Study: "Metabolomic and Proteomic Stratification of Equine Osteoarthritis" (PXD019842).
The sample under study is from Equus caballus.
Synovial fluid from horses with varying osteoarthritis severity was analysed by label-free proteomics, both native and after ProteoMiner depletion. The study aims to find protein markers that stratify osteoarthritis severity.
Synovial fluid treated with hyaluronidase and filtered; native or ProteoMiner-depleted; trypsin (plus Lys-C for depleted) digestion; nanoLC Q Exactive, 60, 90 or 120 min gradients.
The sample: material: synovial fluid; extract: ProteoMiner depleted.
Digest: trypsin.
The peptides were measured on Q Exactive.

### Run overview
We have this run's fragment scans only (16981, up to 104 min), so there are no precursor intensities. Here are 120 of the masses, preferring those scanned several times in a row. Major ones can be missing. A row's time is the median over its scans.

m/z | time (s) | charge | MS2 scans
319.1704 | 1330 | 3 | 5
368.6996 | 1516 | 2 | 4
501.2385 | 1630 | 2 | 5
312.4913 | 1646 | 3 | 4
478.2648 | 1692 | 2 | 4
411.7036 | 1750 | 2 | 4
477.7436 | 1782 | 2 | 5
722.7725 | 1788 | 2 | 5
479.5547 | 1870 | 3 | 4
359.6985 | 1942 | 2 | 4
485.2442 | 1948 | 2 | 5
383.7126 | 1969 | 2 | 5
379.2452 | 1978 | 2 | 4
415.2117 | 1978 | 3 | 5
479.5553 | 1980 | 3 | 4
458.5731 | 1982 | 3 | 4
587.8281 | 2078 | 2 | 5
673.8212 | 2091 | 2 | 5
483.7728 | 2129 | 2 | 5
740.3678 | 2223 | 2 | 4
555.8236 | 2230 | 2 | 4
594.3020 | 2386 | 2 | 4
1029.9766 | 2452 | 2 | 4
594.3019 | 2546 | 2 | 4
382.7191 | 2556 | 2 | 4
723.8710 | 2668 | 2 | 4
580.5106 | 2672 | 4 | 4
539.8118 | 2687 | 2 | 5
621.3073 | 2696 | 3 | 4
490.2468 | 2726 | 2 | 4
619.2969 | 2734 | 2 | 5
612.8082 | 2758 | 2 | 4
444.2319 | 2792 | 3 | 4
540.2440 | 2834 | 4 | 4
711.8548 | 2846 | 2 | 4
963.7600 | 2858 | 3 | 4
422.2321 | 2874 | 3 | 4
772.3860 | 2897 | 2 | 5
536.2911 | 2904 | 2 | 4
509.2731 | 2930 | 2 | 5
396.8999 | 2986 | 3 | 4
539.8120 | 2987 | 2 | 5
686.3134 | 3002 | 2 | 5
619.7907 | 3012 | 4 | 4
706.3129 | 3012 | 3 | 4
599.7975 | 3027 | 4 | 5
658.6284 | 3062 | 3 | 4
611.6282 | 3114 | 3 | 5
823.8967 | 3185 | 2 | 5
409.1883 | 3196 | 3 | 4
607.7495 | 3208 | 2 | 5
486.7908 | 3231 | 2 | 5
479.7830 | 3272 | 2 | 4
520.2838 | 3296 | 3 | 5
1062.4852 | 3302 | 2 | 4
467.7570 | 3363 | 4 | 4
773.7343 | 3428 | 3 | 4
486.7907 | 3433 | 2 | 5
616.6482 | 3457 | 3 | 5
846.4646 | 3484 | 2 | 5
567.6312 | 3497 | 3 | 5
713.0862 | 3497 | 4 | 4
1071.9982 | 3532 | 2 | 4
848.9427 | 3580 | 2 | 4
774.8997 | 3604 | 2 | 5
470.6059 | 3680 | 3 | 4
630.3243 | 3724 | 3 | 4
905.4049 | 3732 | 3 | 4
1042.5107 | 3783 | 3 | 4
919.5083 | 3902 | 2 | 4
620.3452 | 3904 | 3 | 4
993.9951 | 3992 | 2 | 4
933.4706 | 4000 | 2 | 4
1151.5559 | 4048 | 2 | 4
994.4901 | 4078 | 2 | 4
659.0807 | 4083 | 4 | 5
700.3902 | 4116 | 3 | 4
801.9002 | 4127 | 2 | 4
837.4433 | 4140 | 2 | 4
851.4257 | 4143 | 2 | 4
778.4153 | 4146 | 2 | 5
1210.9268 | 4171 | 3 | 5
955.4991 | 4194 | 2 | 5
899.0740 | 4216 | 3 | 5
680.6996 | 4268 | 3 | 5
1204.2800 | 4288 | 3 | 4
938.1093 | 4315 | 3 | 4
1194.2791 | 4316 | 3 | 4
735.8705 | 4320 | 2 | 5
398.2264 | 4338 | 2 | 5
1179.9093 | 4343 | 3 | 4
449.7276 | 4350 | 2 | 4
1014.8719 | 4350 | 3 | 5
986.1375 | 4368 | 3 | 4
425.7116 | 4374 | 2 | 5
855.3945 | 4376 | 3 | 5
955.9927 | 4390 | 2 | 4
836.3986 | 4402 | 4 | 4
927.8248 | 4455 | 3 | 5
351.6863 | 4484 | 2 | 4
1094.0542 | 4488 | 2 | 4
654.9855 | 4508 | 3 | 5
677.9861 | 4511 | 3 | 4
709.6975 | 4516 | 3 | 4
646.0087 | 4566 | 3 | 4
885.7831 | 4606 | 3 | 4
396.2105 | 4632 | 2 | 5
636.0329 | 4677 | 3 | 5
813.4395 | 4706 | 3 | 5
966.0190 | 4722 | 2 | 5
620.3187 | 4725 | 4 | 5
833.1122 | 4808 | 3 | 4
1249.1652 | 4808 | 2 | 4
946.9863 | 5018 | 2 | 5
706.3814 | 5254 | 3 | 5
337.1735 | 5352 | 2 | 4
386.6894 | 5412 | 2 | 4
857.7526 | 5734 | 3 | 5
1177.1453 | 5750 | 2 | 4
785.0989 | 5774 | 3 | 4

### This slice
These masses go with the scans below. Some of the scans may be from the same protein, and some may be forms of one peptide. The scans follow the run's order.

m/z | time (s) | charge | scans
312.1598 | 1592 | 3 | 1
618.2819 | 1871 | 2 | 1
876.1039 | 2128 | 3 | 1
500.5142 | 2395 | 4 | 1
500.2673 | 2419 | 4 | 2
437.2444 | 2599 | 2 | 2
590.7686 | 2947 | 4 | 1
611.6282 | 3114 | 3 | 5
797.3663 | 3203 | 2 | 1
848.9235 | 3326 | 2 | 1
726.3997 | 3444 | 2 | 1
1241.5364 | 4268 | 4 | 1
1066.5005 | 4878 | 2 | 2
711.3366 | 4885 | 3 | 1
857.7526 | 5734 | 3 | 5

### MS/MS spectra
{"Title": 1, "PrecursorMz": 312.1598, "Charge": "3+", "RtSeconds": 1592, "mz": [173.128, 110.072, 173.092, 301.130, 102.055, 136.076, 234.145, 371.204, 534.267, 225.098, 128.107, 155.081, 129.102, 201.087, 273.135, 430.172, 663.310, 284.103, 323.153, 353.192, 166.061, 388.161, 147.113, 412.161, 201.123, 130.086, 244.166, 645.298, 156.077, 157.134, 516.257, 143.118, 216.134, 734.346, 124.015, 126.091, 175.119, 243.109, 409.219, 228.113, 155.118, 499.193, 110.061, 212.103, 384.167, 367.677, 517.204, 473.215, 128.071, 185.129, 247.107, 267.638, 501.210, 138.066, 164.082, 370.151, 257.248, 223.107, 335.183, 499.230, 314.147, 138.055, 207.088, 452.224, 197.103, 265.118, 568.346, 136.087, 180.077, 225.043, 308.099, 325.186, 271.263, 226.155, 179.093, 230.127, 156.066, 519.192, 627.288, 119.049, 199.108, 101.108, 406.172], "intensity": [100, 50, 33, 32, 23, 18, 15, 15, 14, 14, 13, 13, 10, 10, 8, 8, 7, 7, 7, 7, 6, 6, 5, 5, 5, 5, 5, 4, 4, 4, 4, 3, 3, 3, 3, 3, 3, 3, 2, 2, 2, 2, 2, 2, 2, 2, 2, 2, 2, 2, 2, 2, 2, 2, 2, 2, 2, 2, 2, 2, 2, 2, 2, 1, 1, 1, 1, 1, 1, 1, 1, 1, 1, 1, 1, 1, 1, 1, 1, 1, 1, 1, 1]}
Marked peaks: none
Top hit: no reliable match

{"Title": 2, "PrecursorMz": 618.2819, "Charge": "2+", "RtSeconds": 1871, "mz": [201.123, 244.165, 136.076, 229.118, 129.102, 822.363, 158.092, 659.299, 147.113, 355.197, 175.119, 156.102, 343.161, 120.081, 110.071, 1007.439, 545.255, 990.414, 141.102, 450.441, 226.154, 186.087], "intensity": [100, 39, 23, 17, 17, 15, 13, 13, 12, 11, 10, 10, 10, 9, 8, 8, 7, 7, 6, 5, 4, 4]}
Marked peaks: a2 (201.123); y2 (244.165); imm Y (136.076); b2 (229.118); y1-H2O (129.102); y7 (822.363); internal NA-CO (158.092); y6 (659.299); y1 (147.113); y3-H2O (355.197); b3 (343.161); y9 (1007.439); y5 (545.255); y9-NH3 (990.414); y2-H2O (226.154); internal NA (186.087)
Top hit: DINAYNGDEPK [99%]

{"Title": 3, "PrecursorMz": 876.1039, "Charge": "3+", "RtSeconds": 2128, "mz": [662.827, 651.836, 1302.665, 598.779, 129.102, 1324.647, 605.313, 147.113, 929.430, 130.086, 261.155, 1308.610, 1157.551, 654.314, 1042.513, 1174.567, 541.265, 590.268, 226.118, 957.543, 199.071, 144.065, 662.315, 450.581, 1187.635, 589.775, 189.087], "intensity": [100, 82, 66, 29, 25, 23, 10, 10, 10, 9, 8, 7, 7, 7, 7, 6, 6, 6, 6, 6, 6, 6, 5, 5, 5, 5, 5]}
Marked peaks: y11++ (662.827); b10++ (651.836); b10 (1302.665); y1-H2O (129.102); y11 (1324.647); y1 (147.113); y1-NH3 (130.086); y11-NH3++ (654.314)
Top hit: (ac)-LWFIPNMARMRMTC(cam)IQVTMGK [60%]

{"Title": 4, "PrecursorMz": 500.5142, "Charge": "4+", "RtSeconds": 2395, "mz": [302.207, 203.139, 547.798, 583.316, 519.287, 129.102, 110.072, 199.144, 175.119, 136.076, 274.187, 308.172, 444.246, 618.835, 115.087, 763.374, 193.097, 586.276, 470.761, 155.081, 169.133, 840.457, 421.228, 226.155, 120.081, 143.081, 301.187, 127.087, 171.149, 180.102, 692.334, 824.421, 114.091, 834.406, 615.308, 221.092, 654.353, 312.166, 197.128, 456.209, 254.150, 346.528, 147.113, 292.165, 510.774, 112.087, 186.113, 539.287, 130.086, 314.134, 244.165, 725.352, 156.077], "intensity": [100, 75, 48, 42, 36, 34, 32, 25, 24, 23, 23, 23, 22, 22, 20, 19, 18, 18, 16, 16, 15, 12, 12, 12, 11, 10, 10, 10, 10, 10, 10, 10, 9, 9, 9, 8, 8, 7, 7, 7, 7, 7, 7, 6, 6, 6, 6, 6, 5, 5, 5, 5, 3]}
Marked peaks: y10++ (547.798); y11++ (583.316); y9++ (519.287); imm H (110.072); y1 (175.119); b3 (308.172); y12++ (618.835); b8 (763.374); y5 (586.276); y8++ (470.761); y7++ (421.228); b7 (692.334); y7-NH3 (824.421); b9 (834.406); y13++ (654.353); y3-NH3 (312.166); internal PN(deam)TAA (456.209); internal GPV (254.150); y9+++ (346.528); y9-NH3++ (510.774); imm R-NH3 (112.087); y10-NH3++ (539.287); internal PN(deam)T (314.134); y6-NH3 (725.352)
Top hit: VAHPN(deam)TAAAAGPVVRPC(cam)PGR [95%]

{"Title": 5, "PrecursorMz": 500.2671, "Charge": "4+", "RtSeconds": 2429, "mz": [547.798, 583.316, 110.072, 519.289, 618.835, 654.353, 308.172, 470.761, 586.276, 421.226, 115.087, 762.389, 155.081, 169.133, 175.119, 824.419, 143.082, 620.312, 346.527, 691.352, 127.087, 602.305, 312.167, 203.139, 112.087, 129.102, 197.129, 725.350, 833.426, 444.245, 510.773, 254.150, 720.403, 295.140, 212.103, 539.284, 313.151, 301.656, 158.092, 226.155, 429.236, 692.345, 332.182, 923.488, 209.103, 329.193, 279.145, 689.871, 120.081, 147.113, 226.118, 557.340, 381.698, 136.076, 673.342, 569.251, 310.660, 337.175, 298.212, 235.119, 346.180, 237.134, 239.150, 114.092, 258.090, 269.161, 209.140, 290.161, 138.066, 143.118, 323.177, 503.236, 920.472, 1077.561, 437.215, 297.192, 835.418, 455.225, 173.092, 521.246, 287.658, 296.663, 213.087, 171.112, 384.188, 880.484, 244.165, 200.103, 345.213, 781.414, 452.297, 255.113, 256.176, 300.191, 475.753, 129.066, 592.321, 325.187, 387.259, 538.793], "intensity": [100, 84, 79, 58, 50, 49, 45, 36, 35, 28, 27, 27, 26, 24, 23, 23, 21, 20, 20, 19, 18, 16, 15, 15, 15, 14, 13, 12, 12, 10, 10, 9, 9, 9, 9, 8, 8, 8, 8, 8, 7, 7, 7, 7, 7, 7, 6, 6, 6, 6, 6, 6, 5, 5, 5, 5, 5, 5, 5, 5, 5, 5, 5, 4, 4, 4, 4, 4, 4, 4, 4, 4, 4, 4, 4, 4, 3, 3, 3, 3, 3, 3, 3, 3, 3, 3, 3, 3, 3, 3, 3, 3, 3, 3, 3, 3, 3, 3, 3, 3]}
Against scan 4, the neutral mass is about 0.99 Da lighter. The peaks in common include scan 4's y7++, y8++, y9++, y9+++, y10++, y11++, y12++ and y13++. Moved by the same mass: that scan's b7 to 691.352, b8 to 762.389, b9 to 833.426.
Marked peaks: y10++ (547.798); y11++ (583.316); imm H (110.072); y9++ (519.289); y12++ (618.835); y13++ (654.353); b3 (308.172); y8++ (470.761); y5 (586.276); y7++ (421.226); internal AA-CO (115.087); b8 (762.389); internal GP (155.081); internal PV-CO (169.133); y1 (175.119); y7-NH3 (824.419); internal AA (143.082); b6 (620.312); y9+++ (346.527); b7 (691.352); internal GP-CO (127.087); b6-H2O (602.305); y3-NH3 (312.167); imm R-NH3 (112.087); internal PV (197.129); y6-NH3 (725.350); b9 (833.426); y9-NH3++ (510.773); internal GPV (254.150); internal PNT-H2O (295.140); internal PN (212.103); y10-NH3++ (539.284); internal PNT (313.151); b6-H2O++ (301.656); y1-NH3 (158.092); y8-NH3 (923.488); internal AH (209.103); y3 (329.193); y14++ (689.871); internal AGP (226.118); b8++ (381.698); b7-H2O (673.342); y5-NH3 (569.251); b6++ (310.660); b7-H2O++ (337.175); internal HP (235.119); b7++ (346.180); internal PC(cam) (258.090); b3-H2O (290.161); a2 (143.118); y10-NH3 (1077.561); internal PNTAA (455.225); internal TA (173.092); b2 (171.112); internal PNTA (384.188); internal AAG (200.103); internal PVVR (452.297); internal VR (256.176); internal AG (129.066); a6 (592.321); internal AGPV (325.187)
Top hit: VAHPNTAAAAGPVVRPC(cam)PGR [99%]

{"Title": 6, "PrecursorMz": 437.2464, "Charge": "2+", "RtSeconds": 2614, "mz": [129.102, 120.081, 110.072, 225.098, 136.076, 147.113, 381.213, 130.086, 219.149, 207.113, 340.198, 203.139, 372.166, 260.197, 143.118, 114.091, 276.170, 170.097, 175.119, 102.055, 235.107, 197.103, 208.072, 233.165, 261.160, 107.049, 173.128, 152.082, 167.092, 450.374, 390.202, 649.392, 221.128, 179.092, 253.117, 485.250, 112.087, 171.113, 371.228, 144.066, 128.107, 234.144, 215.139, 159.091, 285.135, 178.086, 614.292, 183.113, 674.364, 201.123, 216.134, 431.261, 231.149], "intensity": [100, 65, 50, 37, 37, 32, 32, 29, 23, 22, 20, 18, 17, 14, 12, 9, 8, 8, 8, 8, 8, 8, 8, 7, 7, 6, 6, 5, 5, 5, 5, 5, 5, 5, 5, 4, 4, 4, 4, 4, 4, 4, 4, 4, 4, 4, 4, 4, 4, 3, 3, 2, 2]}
Marked peaks: y1-H2O (129.102); imm F (120.081); imm H (110.072); b2 (225.098); y1 (147.113); y1-NH3 (130.086); b3 (372.166); y2 (260.197); imm E (102.055); a2 (197.103); internal FIE (390.202); y5 (649.392); b4 (485.250); y3-H2O (371.228); b5 (614.292)
Top hit: SHFIELK [95%]

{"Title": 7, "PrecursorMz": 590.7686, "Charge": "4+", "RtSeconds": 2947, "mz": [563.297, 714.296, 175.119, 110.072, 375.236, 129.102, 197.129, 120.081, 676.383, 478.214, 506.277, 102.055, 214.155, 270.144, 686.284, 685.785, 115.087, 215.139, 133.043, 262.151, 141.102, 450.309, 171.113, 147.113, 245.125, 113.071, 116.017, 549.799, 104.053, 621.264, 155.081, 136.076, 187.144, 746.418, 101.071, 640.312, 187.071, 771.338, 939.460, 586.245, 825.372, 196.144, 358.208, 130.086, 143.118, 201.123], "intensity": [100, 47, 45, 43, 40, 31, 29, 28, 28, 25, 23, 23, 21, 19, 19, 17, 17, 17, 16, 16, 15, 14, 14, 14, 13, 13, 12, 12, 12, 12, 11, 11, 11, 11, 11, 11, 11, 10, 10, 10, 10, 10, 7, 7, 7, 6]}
Marked peaks: y5 (563.297); b12++ (714.296); y1 (175.119); imm H (110.072); y3 (375.236); y6 (676.383); y4 (506.277); imm E (102.055); b11++ M+1 (686.284); b11++ (685.785); imm C(cam) (133.043); y2 (262.151); internal LG (171.113); y2-NH3 (245.125); imm M (104.053); b10++ (621.264); internal GP (155.081); imm Q (101.071); internal EG (187.071); y3-NH3 (358.208); internal LG-CO (143.118); internal IS (201.123)
Top hit: KEDSC(cam)QLDH(cam)AEGPC(cam)LGMISR [20%]; alternatively (cam)-KEDSC(cam)QLDHAEGPC(cam)LGMISR [10%]
These differ only in where the modification sits.

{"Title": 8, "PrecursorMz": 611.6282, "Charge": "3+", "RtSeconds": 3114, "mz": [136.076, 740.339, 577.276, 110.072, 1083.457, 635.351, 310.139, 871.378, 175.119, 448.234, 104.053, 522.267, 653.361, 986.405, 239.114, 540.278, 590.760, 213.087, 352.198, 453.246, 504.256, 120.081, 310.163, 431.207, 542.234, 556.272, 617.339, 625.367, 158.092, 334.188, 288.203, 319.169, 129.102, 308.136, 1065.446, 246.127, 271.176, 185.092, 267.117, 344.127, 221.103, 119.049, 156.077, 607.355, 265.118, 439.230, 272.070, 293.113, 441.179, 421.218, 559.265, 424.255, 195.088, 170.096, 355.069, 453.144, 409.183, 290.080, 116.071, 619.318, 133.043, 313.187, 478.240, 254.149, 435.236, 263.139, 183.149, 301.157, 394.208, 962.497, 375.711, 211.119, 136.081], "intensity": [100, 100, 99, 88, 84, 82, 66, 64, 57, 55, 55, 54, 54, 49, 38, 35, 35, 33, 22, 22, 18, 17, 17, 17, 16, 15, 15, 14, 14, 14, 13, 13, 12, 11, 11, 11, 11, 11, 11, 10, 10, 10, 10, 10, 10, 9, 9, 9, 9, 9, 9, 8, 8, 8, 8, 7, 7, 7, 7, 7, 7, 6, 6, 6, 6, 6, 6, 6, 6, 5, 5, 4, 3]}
Marked peaks: imm Y (136.076); y5 (740.339); y4 (577.276); imm H (110.072); y8 (1083.457); b6-H2O (635.351); internal PPD (310.139); y6 (871.378); y1 (175.119); y3 (448.234); imm M (104.053); b5-H2O (522.267); b6 (653.361); y7 (986.405); internal TH (239.114); b5 (540.278); y9++ (590.760); internal PD (213.087); b3 (352.198); b4 (453.246); y3-NH3 (431.207); y8++ (542.234); a6 (625.367); y1-NH3 (158.092); b3-H2O (334.188); y2 (288.203); y8-H2O (1065.446); y2-NH3 (271.176); internal PD-CO (185.092); internal PDM (344.127); internal TH-H2O (221.103); internal YE-CO (265.118); internal HTSL (439.230); internal EC(cam)-H2O (272.070); internal YE (293.113); internal PPDM (441.179); y4-H2O (559.265); internal YEC(cam) (453.144); internal EC(cam) (290.080); imm C(cam) (133.043); b4-H2O (435.236); b9 (962.497); b7++ (375.711); internal TH-CO (211.119)
Top hit: LTHTSLPPDMYEC(cam)LR [99%]

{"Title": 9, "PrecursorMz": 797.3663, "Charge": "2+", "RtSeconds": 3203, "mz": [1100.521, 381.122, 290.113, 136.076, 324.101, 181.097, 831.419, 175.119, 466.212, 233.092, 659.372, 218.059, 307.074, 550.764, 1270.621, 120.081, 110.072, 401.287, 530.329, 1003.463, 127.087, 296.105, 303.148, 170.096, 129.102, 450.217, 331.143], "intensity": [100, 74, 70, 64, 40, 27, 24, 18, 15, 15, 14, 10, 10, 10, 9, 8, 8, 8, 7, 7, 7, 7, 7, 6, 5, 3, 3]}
Marked peaks: y10 (1100.521); b3 (381.122); imm Y (136.076); b2 (324.101); y7 (831.419); y1 (175.119); y5 (659.372); internal C(cam)G (218.059); y10++ (550.764); y12 (1270.621); y3 (401.287); y4 (530.329); y9 (1003.463); a2 (296.105); internal C(cam)GI (331.143)
Top hit: YC(cam)GIPGDGDEELLR [99%]

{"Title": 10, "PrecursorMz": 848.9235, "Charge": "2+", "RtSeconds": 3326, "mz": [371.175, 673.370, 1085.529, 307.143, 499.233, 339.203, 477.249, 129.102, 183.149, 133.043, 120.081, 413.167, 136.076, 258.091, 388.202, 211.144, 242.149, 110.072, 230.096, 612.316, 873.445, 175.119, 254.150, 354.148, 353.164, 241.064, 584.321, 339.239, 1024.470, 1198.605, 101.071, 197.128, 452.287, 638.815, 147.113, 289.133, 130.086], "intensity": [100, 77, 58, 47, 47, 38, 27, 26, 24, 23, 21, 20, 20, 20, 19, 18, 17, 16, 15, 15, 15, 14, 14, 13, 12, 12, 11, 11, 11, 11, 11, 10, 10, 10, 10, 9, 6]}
Marked peaks: b3 (371.175); y6 (673.370); y10 (1085.529); y2 (307.143); b4 (499.233); internal PLQ (339.203); y4 (477.249); y1-H2O (129.102); internal PL-CO (183.149); a1 (133.043); internal PDAE (413.167); b2 (258.091); internal PL (211.144); internal LQ (242.149); a2 (230.096); b5 (612.316); y8 (873.445); internal PVG (254.150); b3-H2O (353.164); a5 (584.321); b9 (1024.470); y11 (1198.605); imm Q (101.071); internal PV (197.128); internal PLQL (452.287); y1 (147.113); y2-H2O (289.133); y1-NH3 (130.086)
Top hit: C(cam)PLQLPDAEPVGIC(cam)K [99%]

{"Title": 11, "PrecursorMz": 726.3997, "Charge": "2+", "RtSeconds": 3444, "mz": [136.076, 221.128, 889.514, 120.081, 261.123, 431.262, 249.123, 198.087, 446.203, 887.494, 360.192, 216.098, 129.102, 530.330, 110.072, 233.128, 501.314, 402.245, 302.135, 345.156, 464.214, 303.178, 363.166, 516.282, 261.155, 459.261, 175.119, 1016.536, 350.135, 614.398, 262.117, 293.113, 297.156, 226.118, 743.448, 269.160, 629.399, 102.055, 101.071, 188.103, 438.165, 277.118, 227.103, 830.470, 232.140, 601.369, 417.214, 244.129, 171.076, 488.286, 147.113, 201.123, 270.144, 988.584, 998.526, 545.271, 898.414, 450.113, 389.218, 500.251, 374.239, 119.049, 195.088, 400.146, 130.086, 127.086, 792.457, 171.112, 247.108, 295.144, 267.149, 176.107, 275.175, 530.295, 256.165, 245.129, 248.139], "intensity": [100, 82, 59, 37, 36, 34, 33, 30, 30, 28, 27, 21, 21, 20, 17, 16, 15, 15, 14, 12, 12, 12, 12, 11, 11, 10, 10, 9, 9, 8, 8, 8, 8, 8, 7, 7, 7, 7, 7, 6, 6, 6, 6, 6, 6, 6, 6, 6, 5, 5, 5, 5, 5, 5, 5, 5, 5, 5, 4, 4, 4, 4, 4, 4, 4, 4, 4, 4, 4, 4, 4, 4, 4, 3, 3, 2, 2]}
Marked peaks: imm Y (136.076); a2 (221.128); y8 (889.514); imm F (120.081); internal PY (261.123); y4 (431.262); b2 (249.123); internal NT-H2O (198.087); b4-H2O (446.203); internal VPY (360.192); internal NT (216.098); y1-H2O (129.102); y5 (530.330); internal PY-CO (233.128); b3-H2O (345.156); b4 (464.214); b3 (363.166); internal PYVVG (516.282); y2 (261.155); internal VPYV (459.261); internal FN (262.117); y6 (629.399); internal NT-CO (188.103); y2-NH3 (244.129); y1 (147.113); internal TV (201.123); y9 (988.584); b5-H2O (545.271); y3 (374.239); y1-NH3 (130.086); y7 (792.457); internal GL (171.112); internal VVG (256.165)
Top hit: TFNTVPYVVGLNK [99%]

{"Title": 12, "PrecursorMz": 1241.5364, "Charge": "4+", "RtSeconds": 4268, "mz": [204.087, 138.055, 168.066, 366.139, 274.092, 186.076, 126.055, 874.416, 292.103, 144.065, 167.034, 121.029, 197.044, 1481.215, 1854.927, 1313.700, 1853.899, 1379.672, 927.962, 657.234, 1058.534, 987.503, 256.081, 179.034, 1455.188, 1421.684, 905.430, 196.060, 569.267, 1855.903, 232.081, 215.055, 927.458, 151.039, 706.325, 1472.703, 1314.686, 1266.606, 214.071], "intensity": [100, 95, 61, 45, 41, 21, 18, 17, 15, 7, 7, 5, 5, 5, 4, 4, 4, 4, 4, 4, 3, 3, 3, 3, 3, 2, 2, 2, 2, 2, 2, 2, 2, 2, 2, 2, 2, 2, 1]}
Marked peaks: HexNAc oxonium (204.087); HexNAc fragment oxonium (138.055); HexNAc-2H2O oxonium (168.066); HexHexNAc oxonium (366.139); NeuAc-H2O oxonium (274.092); HexNAc-H2O oxonium (186.076); y8 (874.416); NeuAc oxonium (292.103); HexNAc fragment oxonium (144.065); Y1++ (1481.215); y13 (1313.700); y18 (1853.899); Y0++ (1379.672); y18++ M+1 (927.962); HexHexNAcNeuAc oxonium (657.234); y10 (1058.534); y9 (987.503); b9 (905.430); y5 (569.267); y18++ (927.458); y6 (706.325)
Top hit: N(HexNAc4Hex5NeuAc2)ISEGFSGIPDNVDAALALPAHSYSGR [90%]

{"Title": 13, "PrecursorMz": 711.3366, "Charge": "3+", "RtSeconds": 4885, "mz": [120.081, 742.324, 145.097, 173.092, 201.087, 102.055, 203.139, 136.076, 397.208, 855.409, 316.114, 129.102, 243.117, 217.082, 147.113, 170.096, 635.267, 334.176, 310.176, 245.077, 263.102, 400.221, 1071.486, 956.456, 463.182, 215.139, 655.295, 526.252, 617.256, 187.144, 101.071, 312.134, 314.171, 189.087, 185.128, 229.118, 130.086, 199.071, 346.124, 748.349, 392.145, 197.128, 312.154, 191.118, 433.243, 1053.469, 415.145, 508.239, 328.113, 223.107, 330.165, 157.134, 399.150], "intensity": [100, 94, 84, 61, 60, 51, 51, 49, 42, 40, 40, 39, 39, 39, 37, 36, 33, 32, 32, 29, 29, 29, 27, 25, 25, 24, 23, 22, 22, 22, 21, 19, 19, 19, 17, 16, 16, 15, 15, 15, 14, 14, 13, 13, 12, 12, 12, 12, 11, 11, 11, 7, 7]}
Marked peaks: imm F (120.081); y6 (742.324); a2 (145.097); b2 (173.092); internal EA (201.087); imm E (102.055); imm Y (136.076); y3 (397.208); y7 (855.409); internal DEA (316.114); y1-H2O (129.102); internal DT (217.082); y1 (147.113); b6 (635.267); y2 (310.176); internal DE (245.077); internal FD (263.102); y9 (1071.486); y8 (956.456); internal AFDE (463.182); internal TL (215.139); y5 (655.295); y4 (526.252); b6-H2O (617.256); internal TL-CO (187.144); internal EAI (314.171); internal DT-CO (189.087); internal AI (185.128); internal LD (229.118); y1-NH3 (130.086); internal DT-H2O (199.071); internal SEE (346.124); b7 (748.349); internal FDE (392.145); internal TL-H2O (197.128); internal LDT-H2O (312.154); y9-H2O (1053.469); y4-H2O (508.239); internal SEE-H2O (328.113); internal LDT (330.165); internal AI-CO (157.134)
Top hit: TAFDEAIAELDTLSEESYK [99%]

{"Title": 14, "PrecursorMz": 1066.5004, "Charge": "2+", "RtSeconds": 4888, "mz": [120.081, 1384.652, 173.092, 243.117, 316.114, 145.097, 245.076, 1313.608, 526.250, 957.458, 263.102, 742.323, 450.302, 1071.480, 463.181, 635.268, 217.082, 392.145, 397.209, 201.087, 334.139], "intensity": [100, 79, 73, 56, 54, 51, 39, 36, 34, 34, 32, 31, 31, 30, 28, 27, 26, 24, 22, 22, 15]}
The same neutral mass as scan 13, at another charge and at about the same time. Shared peaks include scan 13's b2, b6, y3, y4, y6 and y9.
Marked peaks: imm F (120.081); y12 (1384.652); b2 (173.092); internal DEA (316.114); a2 (145.097); internal DE (245.076); y11 (1313.608); y4 (526.250); internal FD (263.102); y6 (742.323); y9 (1071.480); internal AFDE (463.181); b6 (635.268); internal DT (217.082); internal FDE (392.145); y3 (397.209); internal EA (201.087); internal AFD (334.139)
Top hit: TAFDEAIAELDTLSEESYK [90%]

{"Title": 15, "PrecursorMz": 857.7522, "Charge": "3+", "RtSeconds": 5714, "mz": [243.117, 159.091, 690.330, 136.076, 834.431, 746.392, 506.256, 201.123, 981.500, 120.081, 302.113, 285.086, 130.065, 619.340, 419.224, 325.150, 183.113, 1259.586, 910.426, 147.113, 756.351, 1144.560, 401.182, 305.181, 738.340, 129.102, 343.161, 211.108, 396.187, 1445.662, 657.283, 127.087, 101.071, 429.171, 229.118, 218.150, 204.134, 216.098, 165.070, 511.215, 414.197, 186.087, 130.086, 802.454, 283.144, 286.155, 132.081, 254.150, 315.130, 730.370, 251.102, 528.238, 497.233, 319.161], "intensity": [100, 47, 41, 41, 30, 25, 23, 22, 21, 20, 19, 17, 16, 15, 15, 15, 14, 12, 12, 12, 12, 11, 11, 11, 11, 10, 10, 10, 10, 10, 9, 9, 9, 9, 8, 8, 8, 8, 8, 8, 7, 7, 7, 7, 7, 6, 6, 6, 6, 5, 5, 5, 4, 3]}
Marked peaks: imm W (159.091); imm Y (136.076); y8 (834.431); y5 (506.256); a2 (201.123); y9 (981.500); imm F (120.081); internal WD (302.113); y6 (619.340); y4 (419.224); b3-H2O (325.150); y11 (1259.586); b9-H2O (910.426); y1 (147.113); b7 (756.351); y10 (1144.560); internal VWD (401.182); y3 (305.181); b7-H2O (738.340); y1-H2O (129.102); b3 (343.161); b2-H2O (211.108); b4-H2O (396.187); y12 (1445.662); b6 (657.283); imm Q (101.071); internal NADQ (429.171); b2 (229.118); y2 (218.150); internal SQ (216.098); b5-H2O (511.215); b4 (414.197); internal NA (186.087); y1-NH3 (130.086); internal VW (286.155); internal ADQ (315.130); y7-NH3 (730.370)
Top hit: EVNADQVATVVWDYFSQLSNSAK [99%]

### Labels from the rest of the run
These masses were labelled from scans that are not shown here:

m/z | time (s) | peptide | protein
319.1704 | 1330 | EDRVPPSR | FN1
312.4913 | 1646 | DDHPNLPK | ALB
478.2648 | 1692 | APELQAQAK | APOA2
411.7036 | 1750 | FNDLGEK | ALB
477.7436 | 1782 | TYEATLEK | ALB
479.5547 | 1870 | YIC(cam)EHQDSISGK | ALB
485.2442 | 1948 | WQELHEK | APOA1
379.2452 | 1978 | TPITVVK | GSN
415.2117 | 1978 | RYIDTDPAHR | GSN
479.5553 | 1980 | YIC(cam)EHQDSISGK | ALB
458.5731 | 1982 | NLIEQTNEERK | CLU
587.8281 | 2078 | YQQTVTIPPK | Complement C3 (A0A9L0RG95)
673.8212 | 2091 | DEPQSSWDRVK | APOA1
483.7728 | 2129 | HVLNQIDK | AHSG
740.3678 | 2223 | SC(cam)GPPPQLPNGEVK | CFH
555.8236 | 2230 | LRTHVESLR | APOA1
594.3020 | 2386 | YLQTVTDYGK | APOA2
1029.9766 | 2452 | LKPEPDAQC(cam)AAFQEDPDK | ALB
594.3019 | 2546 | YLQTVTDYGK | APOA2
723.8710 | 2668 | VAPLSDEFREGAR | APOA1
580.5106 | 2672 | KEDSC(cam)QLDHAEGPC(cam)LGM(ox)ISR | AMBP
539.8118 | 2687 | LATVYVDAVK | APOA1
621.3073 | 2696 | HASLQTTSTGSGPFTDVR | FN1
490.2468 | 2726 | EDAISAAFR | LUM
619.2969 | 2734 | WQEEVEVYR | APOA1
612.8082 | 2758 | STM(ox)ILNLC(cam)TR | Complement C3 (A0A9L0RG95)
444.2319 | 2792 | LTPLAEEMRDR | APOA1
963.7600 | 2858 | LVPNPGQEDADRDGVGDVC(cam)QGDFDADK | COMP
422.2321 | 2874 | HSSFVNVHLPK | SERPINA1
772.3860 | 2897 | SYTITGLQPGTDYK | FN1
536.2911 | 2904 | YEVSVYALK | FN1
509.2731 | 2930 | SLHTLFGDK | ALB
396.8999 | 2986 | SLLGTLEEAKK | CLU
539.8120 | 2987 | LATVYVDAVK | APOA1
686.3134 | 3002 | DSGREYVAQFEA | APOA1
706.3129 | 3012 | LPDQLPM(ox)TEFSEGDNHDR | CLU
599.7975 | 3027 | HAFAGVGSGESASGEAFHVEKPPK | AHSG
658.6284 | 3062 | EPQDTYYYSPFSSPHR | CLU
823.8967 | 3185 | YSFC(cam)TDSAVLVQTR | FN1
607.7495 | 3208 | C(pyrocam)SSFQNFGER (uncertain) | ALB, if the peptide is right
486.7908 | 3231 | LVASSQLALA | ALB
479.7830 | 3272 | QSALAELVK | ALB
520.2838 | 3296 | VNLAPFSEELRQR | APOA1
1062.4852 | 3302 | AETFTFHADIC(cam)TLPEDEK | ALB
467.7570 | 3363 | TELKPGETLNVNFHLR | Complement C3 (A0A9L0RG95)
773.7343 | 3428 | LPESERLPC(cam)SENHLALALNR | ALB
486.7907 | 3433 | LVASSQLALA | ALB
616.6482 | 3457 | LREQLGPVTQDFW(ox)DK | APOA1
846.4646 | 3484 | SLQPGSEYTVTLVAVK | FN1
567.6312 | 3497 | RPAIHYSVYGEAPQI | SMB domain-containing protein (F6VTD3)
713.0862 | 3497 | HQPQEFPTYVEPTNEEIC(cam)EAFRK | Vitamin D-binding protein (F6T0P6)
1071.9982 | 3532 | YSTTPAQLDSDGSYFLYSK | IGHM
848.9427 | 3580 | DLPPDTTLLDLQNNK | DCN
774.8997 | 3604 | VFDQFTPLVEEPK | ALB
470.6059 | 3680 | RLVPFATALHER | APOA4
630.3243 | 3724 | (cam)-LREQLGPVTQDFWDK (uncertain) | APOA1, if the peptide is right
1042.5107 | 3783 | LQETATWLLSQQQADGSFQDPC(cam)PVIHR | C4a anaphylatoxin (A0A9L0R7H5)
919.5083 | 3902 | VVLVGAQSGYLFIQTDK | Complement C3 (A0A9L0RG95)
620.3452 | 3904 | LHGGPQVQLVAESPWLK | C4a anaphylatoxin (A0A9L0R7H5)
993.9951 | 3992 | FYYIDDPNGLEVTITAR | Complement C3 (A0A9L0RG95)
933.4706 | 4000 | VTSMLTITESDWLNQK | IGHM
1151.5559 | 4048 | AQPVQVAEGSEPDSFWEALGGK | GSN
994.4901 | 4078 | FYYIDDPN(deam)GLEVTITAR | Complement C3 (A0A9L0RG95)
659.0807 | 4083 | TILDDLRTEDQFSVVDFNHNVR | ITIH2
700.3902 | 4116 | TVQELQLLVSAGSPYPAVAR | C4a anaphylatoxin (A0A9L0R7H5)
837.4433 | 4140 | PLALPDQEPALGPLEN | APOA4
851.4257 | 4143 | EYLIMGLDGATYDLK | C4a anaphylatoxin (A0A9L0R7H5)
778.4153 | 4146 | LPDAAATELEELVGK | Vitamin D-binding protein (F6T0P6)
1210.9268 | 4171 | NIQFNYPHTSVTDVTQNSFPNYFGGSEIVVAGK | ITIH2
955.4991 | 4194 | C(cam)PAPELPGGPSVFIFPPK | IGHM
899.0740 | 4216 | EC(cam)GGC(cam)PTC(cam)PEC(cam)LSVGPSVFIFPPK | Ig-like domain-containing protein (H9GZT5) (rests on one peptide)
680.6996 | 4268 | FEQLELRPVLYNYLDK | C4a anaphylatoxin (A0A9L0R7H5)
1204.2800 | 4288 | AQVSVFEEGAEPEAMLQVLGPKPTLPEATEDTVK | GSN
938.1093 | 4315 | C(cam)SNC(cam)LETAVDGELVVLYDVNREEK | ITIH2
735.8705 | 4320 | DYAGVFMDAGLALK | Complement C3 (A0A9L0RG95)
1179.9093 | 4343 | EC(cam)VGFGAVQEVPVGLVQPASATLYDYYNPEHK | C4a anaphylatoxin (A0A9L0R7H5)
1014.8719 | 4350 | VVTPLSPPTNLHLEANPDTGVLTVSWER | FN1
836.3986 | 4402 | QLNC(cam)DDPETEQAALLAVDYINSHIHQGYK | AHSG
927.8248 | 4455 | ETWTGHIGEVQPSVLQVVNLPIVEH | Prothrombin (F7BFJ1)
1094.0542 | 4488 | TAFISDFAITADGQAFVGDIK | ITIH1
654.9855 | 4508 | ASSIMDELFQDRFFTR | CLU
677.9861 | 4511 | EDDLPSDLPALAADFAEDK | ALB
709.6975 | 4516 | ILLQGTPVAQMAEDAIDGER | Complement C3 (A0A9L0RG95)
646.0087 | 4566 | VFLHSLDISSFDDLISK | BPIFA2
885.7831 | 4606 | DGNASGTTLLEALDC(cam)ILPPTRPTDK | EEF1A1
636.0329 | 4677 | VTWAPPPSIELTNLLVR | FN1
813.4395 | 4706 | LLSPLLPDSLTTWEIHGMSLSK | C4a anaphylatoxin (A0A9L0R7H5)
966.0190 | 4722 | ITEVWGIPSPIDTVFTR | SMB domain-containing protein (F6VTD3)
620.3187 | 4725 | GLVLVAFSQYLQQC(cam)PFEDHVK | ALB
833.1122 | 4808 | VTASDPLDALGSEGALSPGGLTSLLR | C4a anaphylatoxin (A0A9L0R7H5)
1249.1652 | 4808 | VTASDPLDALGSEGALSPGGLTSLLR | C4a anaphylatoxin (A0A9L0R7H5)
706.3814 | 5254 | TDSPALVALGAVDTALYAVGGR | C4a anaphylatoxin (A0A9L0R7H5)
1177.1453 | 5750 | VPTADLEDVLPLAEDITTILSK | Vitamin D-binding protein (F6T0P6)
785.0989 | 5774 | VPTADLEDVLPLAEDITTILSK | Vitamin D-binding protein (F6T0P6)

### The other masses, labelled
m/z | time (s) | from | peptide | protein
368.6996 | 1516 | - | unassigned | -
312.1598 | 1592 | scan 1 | unassigned | -
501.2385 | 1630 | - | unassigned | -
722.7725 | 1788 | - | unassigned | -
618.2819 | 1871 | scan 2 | DINAYNGDEPK | PRDX6
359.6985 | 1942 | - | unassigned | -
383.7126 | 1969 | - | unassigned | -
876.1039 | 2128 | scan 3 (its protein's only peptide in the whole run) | (ac)-LWFIPNMARMRMTC(cam)IQVTMGK (uncertain) | FMO3, if the peptide is right (rests on one peptide)
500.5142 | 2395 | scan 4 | VAHPN(deam)TAAAAGPVVRPC(cam)PGR | AHSG
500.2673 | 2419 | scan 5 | VAHPNTAAAAGPVVRPC(cam)PGR | AHSG
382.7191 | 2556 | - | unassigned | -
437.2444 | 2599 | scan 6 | SHFIELK | APOA2
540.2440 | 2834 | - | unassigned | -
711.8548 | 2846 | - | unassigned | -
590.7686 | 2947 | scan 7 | KEDSC(cam)QLDH(cam)AEGPC(cam)LGMISR (only a guess) | AMBP, if the peptide is right
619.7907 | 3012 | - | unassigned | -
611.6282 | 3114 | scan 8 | LTHTSLPPDMYEC(cam)LR | LUM
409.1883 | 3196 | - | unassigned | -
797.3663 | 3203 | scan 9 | YC(cam)GIPGDGDEELLR | AMBP
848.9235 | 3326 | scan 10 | C(cam)PLQLPDAEPVGIC(cam)K | FETUB
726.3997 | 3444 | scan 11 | TFNTVPYVVGLNK | Carboxylic ester hydrolase (A0A9L0SFT5)
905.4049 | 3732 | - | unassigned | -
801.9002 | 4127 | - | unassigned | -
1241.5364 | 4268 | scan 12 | N(HexNAc4Hex5NeuAc2)ISEGFSGIPDNVDAALALPAHSYSGR | VTN
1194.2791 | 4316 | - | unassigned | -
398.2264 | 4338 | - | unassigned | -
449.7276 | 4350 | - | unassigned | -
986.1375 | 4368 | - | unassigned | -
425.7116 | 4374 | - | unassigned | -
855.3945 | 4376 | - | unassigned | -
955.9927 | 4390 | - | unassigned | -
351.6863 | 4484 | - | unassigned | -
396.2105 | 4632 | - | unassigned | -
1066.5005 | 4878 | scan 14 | TAFDEAIAELDTLSEESYK | YWHAZ
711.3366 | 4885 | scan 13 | TAFDEAIAELDTLSEESYK | YWHAZ
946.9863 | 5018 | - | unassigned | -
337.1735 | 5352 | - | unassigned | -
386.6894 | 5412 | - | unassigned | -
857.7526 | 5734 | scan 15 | EVNADQVATVVWDYFSQLSNSAK | APOA4